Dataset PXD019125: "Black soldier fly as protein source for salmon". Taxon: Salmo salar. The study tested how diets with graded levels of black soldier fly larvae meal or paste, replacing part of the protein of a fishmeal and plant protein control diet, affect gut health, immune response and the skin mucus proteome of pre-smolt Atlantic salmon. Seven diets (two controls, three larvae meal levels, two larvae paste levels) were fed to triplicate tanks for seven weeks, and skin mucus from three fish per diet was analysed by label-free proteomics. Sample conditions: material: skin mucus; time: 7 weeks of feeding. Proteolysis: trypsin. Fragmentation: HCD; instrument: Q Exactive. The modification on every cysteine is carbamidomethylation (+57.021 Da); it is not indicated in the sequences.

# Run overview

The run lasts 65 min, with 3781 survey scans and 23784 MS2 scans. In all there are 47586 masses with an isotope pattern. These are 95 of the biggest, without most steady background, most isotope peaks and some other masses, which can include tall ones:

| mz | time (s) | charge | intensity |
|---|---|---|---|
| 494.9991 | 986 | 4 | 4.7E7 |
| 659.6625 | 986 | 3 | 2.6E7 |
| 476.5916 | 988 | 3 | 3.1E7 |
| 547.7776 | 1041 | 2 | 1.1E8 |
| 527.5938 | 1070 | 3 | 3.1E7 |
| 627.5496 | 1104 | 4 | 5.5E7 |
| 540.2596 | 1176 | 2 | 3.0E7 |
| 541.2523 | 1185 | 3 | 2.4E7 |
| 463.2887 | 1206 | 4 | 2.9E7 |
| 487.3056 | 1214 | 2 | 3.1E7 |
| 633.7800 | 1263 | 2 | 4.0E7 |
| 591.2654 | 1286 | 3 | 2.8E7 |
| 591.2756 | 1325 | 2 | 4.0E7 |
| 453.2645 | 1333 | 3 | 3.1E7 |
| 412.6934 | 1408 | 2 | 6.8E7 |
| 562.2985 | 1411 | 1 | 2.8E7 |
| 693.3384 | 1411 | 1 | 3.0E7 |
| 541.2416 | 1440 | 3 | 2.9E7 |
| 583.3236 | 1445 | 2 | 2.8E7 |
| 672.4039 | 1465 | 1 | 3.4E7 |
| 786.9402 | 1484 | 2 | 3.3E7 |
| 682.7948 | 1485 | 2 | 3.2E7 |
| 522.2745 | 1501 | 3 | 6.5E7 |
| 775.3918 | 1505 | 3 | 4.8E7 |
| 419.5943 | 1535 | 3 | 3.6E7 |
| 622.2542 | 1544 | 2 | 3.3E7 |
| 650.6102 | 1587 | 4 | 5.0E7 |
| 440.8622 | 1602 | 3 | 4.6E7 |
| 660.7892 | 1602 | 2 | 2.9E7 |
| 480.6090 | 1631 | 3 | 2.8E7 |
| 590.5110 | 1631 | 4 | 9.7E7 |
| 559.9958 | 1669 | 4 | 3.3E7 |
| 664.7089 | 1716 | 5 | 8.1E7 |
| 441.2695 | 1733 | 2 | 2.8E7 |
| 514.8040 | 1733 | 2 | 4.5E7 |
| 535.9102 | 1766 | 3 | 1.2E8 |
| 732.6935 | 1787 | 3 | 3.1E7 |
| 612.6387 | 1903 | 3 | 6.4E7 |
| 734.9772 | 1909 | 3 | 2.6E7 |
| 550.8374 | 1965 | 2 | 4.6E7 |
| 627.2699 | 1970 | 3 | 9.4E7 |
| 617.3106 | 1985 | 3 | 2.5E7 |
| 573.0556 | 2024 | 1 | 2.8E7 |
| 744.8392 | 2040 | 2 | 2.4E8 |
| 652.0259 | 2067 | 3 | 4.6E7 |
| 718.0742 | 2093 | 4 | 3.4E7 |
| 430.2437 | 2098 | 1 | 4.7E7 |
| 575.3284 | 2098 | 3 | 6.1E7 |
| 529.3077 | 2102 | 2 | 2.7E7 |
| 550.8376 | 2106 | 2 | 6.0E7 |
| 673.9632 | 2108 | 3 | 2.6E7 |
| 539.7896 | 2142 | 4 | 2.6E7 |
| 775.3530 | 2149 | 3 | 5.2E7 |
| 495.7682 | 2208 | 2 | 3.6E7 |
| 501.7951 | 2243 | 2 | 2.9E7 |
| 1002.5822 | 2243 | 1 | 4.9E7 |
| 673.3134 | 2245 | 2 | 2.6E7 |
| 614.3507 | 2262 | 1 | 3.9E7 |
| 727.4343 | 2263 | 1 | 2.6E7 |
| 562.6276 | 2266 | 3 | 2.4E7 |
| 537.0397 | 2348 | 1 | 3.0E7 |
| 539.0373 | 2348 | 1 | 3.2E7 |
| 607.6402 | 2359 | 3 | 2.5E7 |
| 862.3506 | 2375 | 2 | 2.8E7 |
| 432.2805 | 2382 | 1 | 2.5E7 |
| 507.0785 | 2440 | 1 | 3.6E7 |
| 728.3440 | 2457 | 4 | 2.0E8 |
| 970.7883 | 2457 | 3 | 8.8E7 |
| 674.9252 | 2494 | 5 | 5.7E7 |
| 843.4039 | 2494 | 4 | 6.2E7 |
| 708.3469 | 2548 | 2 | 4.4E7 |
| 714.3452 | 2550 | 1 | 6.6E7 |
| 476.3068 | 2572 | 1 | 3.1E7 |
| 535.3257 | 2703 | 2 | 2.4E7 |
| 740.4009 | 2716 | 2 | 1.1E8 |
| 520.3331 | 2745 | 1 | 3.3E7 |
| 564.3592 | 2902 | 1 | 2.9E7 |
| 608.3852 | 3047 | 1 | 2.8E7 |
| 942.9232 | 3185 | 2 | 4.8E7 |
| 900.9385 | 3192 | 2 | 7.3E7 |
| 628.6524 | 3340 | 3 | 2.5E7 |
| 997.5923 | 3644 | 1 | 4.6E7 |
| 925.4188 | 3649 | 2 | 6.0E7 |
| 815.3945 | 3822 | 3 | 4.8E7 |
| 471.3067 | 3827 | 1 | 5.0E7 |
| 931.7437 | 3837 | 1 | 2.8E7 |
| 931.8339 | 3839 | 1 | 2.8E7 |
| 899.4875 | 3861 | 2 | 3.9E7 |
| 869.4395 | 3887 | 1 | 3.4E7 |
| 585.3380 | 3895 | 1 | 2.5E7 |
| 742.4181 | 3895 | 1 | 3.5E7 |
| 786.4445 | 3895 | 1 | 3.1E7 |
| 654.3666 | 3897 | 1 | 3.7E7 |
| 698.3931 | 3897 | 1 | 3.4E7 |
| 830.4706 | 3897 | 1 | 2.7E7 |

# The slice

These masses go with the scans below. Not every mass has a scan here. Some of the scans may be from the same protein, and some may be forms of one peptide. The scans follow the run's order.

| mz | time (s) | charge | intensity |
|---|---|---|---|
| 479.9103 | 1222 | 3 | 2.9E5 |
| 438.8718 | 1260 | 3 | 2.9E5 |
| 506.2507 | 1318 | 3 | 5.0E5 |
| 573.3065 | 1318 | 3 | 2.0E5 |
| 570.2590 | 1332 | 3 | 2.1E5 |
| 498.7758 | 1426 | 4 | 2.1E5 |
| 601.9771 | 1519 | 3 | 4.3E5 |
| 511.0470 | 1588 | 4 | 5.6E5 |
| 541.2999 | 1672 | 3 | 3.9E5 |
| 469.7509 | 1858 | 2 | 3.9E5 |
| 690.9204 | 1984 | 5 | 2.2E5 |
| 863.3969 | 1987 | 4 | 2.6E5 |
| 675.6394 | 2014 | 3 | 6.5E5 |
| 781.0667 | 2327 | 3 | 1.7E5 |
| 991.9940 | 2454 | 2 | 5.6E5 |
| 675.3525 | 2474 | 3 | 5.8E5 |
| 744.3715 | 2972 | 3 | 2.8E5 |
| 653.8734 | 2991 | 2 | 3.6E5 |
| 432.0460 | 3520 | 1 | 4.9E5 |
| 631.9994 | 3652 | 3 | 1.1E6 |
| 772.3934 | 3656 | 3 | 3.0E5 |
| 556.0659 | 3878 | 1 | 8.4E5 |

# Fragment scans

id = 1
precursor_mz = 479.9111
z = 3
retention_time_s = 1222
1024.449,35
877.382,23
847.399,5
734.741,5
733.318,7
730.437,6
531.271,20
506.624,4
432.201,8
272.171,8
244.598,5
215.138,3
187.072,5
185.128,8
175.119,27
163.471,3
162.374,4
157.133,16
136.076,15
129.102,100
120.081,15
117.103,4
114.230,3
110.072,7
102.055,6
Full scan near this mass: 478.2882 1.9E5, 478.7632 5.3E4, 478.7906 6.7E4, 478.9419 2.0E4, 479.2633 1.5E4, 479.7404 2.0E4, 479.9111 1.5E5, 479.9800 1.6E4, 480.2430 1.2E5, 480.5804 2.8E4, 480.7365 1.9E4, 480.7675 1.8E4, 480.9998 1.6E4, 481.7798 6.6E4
Proposed peptide: LATKFGSSDVCPR (prob. 99%)
Protein: Cysteine and glycine-rich protein 1 (LOC106582712, A0A1S3P1Q9)
Assignments:
120.081	immonium F
157.133	a2
175.119	y1
185.128	b2
272.171	y2
432.201	y3
531.271	y4
877.382	y8
1024.449	y9

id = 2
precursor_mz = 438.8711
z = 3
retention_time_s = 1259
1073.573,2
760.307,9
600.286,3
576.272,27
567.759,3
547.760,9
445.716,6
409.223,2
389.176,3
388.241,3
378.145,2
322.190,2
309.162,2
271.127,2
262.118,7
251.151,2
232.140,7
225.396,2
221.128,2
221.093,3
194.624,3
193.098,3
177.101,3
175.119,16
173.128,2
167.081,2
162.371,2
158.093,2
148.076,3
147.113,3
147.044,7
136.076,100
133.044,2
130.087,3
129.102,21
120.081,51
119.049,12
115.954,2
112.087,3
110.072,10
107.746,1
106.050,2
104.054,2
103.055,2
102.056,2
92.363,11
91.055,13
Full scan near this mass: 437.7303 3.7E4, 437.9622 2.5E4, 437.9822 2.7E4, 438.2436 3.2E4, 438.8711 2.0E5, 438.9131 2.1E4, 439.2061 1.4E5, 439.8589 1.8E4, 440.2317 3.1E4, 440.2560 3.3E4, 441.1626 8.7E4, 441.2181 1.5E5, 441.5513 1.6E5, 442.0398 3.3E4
Proposed peptide: YGGFLCNDRGR (prob. 99%)
Protein: Integrin beta (LOC106578871, A0ABM3DHN3)
Assignments:
112.087	immonium R-NH3
120.081	immonium F
133.044	immonium C(cam)
136.076	immonium Y
158.093	y1-NH3
175.119	y1
193.098	a2
194.624	y3^2+
221.093	b2
232.140	y2
262.118	internal GGF
309.162	y5^2+
388.241	y3
389.176	y6^2+
445.716	y7^2+
547.760	y9^2+
567.759	y10-NH3^2+
576.272	y10^2+
600.286	y5-NH3
760.307	y6-NH3

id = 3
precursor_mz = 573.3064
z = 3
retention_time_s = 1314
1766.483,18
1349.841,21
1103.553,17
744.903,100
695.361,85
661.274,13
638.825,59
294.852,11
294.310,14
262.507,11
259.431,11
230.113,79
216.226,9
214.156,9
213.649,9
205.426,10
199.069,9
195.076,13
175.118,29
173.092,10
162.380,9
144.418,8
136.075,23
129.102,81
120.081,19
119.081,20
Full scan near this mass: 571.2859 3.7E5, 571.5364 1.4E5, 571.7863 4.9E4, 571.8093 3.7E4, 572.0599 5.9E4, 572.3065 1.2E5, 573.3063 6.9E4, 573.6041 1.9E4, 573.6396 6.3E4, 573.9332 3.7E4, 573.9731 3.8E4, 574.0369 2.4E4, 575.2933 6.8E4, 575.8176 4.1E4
Proposed peptide: TQVIGGGTRTENVVMR (prob. 90%)
Protein: Integrin beta (LOC106578871, A0ABM3DHN3)
Assignments:
175.118	y1
230.113	b2
638.825	y12^2+
695.361	y13^2+
744.903	y14^2+

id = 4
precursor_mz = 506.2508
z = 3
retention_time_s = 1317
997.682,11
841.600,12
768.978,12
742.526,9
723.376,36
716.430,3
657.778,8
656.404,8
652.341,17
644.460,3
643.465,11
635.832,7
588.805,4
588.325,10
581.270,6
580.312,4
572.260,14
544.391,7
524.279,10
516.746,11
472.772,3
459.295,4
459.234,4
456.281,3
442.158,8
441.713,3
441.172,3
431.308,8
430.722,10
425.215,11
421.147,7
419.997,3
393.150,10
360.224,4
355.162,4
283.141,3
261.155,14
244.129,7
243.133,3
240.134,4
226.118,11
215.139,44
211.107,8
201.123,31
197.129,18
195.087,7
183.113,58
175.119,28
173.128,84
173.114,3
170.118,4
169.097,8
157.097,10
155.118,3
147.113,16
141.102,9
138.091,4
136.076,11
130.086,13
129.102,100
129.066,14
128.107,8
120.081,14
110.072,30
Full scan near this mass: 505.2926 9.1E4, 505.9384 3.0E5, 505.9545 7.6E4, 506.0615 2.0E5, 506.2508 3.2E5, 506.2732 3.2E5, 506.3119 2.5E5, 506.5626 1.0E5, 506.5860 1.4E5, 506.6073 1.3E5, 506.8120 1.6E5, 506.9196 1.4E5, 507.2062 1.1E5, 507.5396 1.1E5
Proposed peptide: EIIEDGHAQVSYR (prob. 99%)
Protein: Integrin beta (LOC106578871, A0ABM3DHN3)
Assignments:
110.072	immonium H
136.076	immonium Y
175.119	y1
215.139	a2
243.133	b2
425.215	y3
430.722	y7^2+
459.234	y8^2+
516.746	y9^2+
524.279	y4
572.260	y10-H2O^2+
581.270	y10^2+
652.341	y5
723.376	y6

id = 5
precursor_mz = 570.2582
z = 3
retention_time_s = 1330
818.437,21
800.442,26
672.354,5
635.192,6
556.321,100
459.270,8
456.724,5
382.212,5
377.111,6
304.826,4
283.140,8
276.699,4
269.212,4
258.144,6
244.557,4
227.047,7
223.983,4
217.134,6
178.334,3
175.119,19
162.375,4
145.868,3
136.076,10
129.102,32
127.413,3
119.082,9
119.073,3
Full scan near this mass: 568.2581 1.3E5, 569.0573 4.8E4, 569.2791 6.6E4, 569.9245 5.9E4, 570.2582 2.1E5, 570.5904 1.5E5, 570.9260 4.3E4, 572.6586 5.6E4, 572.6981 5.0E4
Proposed peptide: TCDCEKNPFPNAVR picked at isotope +1 (prob. 90%)
Protein: Integrin beta (LOC106578871, A0ABM3DHN3)
Assignments:
175.119	y1
258.144	internal EK
283.140	internal PNA
377.111	b3
382.212	internal PNAV
459.270	y4
556.321	y5
800.442	y7

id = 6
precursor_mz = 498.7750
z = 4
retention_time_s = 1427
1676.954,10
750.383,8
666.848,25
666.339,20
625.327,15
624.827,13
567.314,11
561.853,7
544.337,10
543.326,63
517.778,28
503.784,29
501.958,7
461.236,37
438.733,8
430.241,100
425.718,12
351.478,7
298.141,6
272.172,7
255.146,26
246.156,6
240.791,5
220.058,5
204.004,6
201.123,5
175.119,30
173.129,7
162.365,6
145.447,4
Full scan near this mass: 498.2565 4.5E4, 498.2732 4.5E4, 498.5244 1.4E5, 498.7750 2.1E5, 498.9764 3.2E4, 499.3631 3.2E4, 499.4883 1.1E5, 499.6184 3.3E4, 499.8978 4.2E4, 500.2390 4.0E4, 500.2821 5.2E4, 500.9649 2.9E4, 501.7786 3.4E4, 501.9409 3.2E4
Proposed peptide: NAGKRADHAIVDTVLSAPR picked at isotope +1 (prob. 99%)
Protein: Integrin beta (LOC106578871, A0ABM3DHN3)
Assignments:
173.129	internal TV-CO
175.119	y1
201.123	internal TV
255.146	y2-NH3
272.172	y2
425.718	b8^2+
430.241	y4
461.236	b9^2+
517.778	b10^2+
543.326	y5
567.314	b11^2+
624.827	b12^2+
625.327	b12^2+ isotope
666.339	b13-H2O^2+

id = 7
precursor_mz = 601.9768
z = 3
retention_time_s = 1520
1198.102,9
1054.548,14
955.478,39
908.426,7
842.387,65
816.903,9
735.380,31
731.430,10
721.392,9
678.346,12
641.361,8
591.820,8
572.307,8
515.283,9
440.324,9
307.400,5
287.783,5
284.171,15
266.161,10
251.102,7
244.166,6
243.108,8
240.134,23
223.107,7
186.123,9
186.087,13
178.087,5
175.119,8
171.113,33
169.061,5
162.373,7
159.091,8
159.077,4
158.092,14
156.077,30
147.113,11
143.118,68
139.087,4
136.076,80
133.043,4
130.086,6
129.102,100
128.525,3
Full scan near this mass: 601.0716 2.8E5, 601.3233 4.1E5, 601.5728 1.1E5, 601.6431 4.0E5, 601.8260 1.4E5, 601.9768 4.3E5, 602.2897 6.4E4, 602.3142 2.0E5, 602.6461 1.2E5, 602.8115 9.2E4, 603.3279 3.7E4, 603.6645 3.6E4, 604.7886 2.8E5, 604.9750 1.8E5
Proposed peptide: AVYSAEKVLGGGNSWHK picked at isotope +1 (prob. 99%)
Protein: Cysteine and glycine-rich protein 1 (LOC106582712, A0A1S3P1Q9)
Assignments:
129.102	y1-H2O
130.086	y1-NH3
136.076	immonium Y
143.118	a2
147.113	y1
159.077	internal SA
159.091	immonium W
171.113	b2
223.107	internal YS-CO
251.102	internal YS
266.161	y2-H2O
284.171	y2
591.820	y11^2+
735.380	y14^2+
816.903	y15^2+
842.387	y8
955.478	y9
1054.548	y10

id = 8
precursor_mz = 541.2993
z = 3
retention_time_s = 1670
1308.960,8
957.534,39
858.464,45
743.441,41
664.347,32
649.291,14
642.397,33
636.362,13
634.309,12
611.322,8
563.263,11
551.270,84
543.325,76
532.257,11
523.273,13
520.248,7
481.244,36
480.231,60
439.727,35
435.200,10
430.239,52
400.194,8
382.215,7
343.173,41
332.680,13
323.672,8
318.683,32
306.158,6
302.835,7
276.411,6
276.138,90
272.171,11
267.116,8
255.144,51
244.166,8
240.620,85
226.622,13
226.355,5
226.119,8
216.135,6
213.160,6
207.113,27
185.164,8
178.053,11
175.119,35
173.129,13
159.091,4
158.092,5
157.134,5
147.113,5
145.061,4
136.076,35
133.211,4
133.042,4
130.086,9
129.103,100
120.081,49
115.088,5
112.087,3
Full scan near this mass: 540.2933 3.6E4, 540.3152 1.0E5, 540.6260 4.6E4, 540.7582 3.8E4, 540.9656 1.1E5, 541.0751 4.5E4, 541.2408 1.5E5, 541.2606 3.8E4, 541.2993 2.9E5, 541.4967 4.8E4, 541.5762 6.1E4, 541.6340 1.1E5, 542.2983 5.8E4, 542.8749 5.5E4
Proposed peptide: RADHAIVDTVLSAPR picked at isotope +1 (prob. 99%)
Protein: Integrin beta (LOC106578871, A0ABM3DHN3)
Assignments:
112.087	immonium R-NH3
158.092	y1-NH3
175.119	y1
185.164	internal IV-CO
207.113	y4-NH3^2+
213.160	internal IV
240.620	b4^2+
255.144	y2-NH3
272.171	y2
276.138	b5^2+
323.672	b6-H2O^2+
332.680	b6^2+
343.173	b3
382.215	b7^2+
430.239	y4
439.727	b8^2+
480.231	b4
481.244	b9-H2O^2+
523.273	a5
543.325	y5
551.270	b5
642.397	y6
664.347	b6
743.441	y7
858.464	y8
957.534	y9

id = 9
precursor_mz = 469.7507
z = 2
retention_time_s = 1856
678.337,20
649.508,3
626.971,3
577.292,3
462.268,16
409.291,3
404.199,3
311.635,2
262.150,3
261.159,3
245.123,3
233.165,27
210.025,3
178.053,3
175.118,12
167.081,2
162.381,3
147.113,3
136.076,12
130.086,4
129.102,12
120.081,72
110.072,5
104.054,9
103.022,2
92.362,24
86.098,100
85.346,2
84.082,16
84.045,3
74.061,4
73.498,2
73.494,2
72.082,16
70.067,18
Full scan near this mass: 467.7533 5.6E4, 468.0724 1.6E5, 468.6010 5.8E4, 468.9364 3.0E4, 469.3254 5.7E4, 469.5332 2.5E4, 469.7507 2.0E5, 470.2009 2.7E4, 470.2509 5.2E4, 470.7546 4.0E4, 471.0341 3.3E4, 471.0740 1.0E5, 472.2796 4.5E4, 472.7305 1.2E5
Proposed peptide: LFTDSLSR (prob. 98%)
Protein: Integrin beta (LOC106578871, A0ABM3DHN3)
Assignments:
86.098	immonium L/I
120.081	immonium F
175.118	y1
233.165	a2
245.123	y2-NH3
261.159	b2
262.150	y2
404.199	y7-H2O^2+
462.268	y4
577.292	y5
678.337	y6

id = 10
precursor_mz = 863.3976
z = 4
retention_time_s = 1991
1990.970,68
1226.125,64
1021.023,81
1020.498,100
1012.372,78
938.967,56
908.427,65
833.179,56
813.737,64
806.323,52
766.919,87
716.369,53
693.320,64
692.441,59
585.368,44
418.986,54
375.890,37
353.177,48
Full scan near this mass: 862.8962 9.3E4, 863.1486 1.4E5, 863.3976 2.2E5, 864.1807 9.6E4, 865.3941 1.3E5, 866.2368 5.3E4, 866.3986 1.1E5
Proposed peptide: NDEQCHLDPDGKYTEDTRQDYPSVPTLVR picked at isotope +2 (prob. 60%) or other (prob. 40%)
Protein: Integrin beta (LOC106578871, A0ABM3DHN3), if the peptide is right
Assignments:
585.368	y5
938.967	y16^2+
1012.372	b8
1020.498	y17^2+

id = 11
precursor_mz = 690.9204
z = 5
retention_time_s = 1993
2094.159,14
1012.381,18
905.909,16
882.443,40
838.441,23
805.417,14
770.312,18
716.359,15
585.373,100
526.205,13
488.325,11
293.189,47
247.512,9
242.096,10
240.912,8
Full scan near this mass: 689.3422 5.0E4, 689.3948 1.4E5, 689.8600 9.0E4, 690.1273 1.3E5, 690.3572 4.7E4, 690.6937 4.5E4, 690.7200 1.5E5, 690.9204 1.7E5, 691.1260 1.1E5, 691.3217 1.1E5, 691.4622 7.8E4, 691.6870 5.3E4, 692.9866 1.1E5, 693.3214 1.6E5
Proposed peptide: NDEQCHLDPDGKYTEDTRQDYPSVPTLVR picked at isotope +2 (prob. 60%) or other (prob. 40%)
Protein: Integrin beta (LOC106578871, A0ABM3DHN3), if the peptide is right
Assignments:
293.189	y5^2+
488.325	y4
526.205	internal CHLD
585.373	y5
1012.381	b8

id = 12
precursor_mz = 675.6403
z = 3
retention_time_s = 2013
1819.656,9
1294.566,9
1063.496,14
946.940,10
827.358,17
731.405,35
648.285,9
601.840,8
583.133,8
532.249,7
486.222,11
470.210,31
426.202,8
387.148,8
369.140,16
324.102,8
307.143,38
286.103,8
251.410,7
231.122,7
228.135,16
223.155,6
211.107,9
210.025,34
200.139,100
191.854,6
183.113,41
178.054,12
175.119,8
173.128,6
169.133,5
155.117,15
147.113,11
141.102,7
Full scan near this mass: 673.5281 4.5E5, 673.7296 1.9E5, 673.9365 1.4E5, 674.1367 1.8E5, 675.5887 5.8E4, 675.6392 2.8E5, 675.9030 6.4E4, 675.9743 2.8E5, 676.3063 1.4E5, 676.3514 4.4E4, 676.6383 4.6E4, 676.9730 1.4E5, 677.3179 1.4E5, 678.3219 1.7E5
Proposed peptide: NLDSTTVACHVDEIYCK (prob. 90%)
Protein: Cysteine and glycine-rich protein 1 (LOC106582712, A0A1S3P1Q9)
Assignments:
147.113	y1
200.139	a2
211.107	b2-NH3
228.135	b2
307.143	y2
324.102	internal YC
470.210	y3
532.249	y8^2+
648.285	b12-H2O^2+
827.358	y6
946.940	y16-H2O^2+
1063.496	y8
1294.566	y10

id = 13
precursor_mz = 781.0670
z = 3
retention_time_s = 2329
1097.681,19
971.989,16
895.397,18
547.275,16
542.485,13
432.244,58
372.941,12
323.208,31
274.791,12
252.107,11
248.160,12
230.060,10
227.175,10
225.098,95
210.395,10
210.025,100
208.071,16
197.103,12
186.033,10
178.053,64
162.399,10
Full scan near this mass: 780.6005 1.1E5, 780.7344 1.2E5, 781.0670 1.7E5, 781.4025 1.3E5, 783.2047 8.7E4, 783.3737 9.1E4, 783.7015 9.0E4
Proposed peptide: SHPGPVKPESFQLELFDPSTK picked at isotope +1 (prob. 60%) or other (prob. 40%)
Protein: Integrin beta (LOC106578871, A0ABM3DHN3), if the peptide is right
Assignments:
197.103	a2
225.098	b2
248.160	y2
432.244	y4
547.275	y5

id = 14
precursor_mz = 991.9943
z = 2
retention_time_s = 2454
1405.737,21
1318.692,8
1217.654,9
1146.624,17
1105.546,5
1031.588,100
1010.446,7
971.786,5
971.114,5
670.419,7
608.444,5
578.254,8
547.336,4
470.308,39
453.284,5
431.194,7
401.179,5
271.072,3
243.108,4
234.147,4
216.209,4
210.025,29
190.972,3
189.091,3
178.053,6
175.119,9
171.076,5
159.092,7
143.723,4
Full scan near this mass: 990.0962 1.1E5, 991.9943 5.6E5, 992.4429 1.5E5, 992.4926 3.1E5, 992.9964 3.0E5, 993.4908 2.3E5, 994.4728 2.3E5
Proposed peptide: STQNFSTADPTYSIPVVR (prob. 99%)
Protein: Integrin beta (LOC106578871, A0ABM3DHN3)
Assignments:
171.076	b2-H2O
175.119	y1
189.091	b2
243.108	internal QN
431.194	b4
453.284	y4-NH3
470.308	y4
578.254	b5
670.419	y6
1031.588	y9
1146.624	y10
1217.654	y11
1318.692	y12
1405.737	y13

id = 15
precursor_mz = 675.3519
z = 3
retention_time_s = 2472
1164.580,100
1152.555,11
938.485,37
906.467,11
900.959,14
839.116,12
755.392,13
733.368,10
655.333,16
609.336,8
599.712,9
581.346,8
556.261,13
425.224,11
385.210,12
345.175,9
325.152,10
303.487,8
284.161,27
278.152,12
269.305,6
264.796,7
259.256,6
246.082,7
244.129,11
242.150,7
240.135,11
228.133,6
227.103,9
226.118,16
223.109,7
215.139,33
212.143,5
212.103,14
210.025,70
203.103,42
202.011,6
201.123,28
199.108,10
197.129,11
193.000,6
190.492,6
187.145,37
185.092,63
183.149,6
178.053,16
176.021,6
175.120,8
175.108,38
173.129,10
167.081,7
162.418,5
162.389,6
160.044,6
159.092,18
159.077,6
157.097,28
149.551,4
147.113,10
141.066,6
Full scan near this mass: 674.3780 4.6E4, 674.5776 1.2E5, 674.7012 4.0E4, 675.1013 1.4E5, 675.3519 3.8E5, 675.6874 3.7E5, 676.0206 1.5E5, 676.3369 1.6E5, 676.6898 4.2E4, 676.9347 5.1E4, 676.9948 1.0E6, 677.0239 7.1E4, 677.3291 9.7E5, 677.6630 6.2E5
Proposed peptide: TTVTITDKPEPSVVMFMK (prob. 90%)
Protein: Integrin beta (LOC106578871, A0ABM3DHN3)
Assignments:
147.113	y1
175.108	a2
185.092	b2-H2O
203.103	b2
278.152	y2
284.161	b3-H2O
345.175	internal TDK
385.210	b4-H2O
425.224	y3
556.261	y4
655.333	y5
938.485	y8
1164.580	y10

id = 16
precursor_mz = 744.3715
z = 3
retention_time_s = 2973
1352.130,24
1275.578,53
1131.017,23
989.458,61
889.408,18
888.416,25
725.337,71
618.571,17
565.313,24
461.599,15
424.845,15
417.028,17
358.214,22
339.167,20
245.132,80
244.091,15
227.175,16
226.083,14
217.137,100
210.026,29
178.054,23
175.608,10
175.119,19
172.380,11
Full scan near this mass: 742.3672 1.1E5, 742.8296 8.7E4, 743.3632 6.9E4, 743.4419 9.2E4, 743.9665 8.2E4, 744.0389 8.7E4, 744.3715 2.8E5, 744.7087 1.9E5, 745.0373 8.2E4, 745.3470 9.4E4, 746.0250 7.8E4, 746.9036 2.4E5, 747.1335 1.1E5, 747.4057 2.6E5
Proposed peptide: MLLIENLQSAQTYCYQVR picked at isotope +1 (prob. 90%)
Protein: Integrin beta (LOC106578871, A0ABM3DHN3)
Assignments:
175.119	y1
217.137	a2
227.175	internal LL
245.132	b2
358.214	b3
565.313	y4
725.337	y5
888.416	y6
989.458	y7
1275.578	y10

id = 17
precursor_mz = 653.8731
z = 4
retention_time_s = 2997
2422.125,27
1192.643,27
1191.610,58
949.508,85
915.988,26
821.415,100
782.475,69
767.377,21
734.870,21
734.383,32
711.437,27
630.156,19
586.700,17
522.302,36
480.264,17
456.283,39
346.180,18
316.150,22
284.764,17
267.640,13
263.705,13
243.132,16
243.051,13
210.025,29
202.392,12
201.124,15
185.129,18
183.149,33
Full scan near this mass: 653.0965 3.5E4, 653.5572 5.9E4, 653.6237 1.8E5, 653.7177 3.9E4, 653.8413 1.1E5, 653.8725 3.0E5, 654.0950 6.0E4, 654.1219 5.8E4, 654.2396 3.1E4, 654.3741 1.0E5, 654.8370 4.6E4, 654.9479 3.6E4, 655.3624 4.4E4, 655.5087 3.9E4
Proposed peptide: LAAKLDVAPISDIIEIKSPDTFVR picked at isotope +1 (prob. 90%)
Protein: Electron transfer flavoprotein subunit alpha (ETFA, B5XG92)
Assignments:
185.129	b2
201.124	internal IS
243.132	internal IE
316.150	internal ISD
456.283	internal KLDV
522.302	y4
711.437	b7
734.383	y6
782.475	b8
821.415	y7
949.508	y8

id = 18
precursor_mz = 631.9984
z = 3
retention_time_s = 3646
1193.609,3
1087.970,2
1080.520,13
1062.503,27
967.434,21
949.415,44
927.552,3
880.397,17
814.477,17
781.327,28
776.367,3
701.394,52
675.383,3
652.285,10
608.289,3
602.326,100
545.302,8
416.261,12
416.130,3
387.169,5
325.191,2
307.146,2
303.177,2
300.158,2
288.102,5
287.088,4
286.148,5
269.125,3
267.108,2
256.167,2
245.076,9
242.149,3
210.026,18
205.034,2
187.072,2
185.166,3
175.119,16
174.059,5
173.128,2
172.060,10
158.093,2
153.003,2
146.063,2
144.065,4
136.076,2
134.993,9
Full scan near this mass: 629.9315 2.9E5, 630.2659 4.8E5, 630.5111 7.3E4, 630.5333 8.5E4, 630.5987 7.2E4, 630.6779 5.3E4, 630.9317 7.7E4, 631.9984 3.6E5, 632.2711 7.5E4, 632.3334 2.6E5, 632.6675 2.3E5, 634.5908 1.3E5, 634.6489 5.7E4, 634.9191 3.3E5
Proposed peptide: [Acetyl]-MNVQHEVSLLVGEIQR (prob. 99%)
Protein: Costars family protein ABRACL (B5X8A5)
Assignments:
146.063	a1
158.093	y1-NH3
174.059	b1
175.119	y1
187.072	internal GE
242.149	internal IQ
267.108	internal HE
286.148	y2-NH3
288.102	b2
300.158	internal GEI
303.177	y2
387.169	b3
416.261	y3
545.302	y4
602.326	y5
652.285	b5
701.394	y6
781.327	b6
814.477	y7
880.397	b7
927.552	y8
949.415	b8-H2O
967.434	b8
1062.503	b9-H2O
1080.520	b9
1193.609	b10

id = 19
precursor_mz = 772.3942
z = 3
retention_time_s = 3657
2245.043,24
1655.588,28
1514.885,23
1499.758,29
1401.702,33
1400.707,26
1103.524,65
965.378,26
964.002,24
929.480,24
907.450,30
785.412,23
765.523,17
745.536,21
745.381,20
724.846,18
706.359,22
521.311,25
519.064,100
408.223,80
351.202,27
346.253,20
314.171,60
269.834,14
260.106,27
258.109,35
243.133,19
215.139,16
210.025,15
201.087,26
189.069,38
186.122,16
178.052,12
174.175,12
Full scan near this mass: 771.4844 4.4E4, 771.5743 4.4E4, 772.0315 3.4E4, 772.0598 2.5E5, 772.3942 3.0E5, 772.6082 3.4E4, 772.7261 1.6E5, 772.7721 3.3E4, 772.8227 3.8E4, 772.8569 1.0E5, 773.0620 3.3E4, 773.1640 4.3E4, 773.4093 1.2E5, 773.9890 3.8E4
Proposed peptide: MGAELAELVGKLSDDYTIGFGK picked at isotope +1 (prob. 90%)
Protein: Integrin beta (LOC106578871, A0ABM3DHN3)
Assignments:
186.122	y2-H2O
189.069	b2
258.109	internal GAE
260.106	b3
314.171	internal AEL
351.202	y3
408.223	y4
521.311	y5
785.412	y7
1400.707	y13
1401.702	y13 isotope
1499.758	y14

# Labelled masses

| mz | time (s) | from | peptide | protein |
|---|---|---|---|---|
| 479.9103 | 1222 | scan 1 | LATKFGSSDVCPR | Cysteine and glycine-rich protein 1 (A0A1S3P1Q9) |
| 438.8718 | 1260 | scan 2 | YGGFLCNDRGR | Integrin beta (A0ABM3DHN3) |
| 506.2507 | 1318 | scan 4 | EIIEDGHAQVSYR | Integrin beta (A0ABM3DHN3) |
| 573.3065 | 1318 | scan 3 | TQVIGGGTRTENVVMR | Integrin beta (A0ABM3DHN3) |
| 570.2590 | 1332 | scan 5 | TCDCEKNPFPNAVR picked at isotope +1 | Integrin beta (A0ABM3DHN3) |
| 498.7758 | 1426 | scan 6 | NAGKRADHAIVDTVLSAPR picked at isotope +1 | Integrin beta (A0ABM3DHN3) |
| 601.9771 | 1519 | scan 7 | AVYSAEKVLGGGNSWHK picked at isotope +1 | Cysteine and glycine-rich protein 1 (A0A1S3P1Q9) |
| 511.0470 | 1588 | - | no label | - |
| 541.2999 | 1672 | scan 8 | RADHAIVDTVLSAPR picked at isotope +1 | Integrin beta (A0ABM3DHN3) |
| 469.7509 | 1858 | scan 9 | LFTDSLSR | Integrin beta (A0ABM3DHN3) |
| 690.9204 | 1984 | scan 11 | NDEQCHLDPDGKYTEDTRQDYPSVPTLVR picked at isotope +2 (uncertain) | Integrin beta (A0ABM3DHN3), if the peptide is right |
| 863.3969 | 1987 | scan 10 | NDEQCHLDPDGKYTEDTRQDYPSVPTLVR picked at isotope +2 (uncertain) | Integrin beta (A0ABM3DHN3), if the peptide is right |
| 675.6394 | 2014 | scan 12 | NLDSTTVACHVDEIYCK | Cysteine and glycine-rich protein 1 (A0A1S3P1Q9) |
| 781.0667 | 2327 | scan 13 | SHPGPVKPESFQLELFDPSTK picked at isotope +1 (uncertain) | Integrin beta (A0ABM3DHN3), if the peptide is right |
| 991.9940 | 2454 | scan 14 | STQNFSTADPTYSIPVVR | Integrin beta (A0ABM3DHN3) |
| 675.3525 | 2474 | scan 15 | TTVTITDKPEPSVVMFMK | Integrin beta (A0ABM3DHN3) |
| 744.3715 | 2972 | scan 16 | MLLIENLQSAQTYCYQVR picked at isotope +1 | Integrin beta (A0ABM3DHN3) |
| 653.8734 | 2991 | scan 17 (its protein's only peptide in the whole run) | LAAKLDVAPISDIIEIKSPDTFVR picked at isotope +1 | ETFA (rests on one peptide) |
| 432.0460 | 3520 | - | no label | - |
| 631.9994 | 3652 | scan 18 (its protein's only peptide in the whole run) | [Acetyl]-MNVQHEVSLLVGEIQR | Costars family protein ABRACL (B5X8A5) (rests on one peptide) |
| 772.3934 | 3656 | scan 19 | MGAELAELVGKLSDDYTIGFGK picked at isotope +1 | Integrin beta (A0ABM3DHN3) |
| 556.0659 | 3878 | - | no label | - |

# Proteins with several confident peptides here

- Scans 1, 7 and 12: 3 peptides of Cysteine and glycine-rich protein 1 (LOC106582712, A0A1S3P1Q9). These scans cover residues 42-58, 108-120 and 124-140 of its 192 residues.
- Scans 2, 3, 4, 5, 6, 8, 9, 14, 15, 16 and 19: 11 peptides of Integrin beta (LOC106578871, A0ABM3DHN3). These scans cover residues 149-170, 453-466, 546-556, 829-836, 876-894, 1017-1029, 1100-1135, 1395-1412 and 1553-1568 of its 1994 residues. Scans 10, 11 and 13 may belong here too.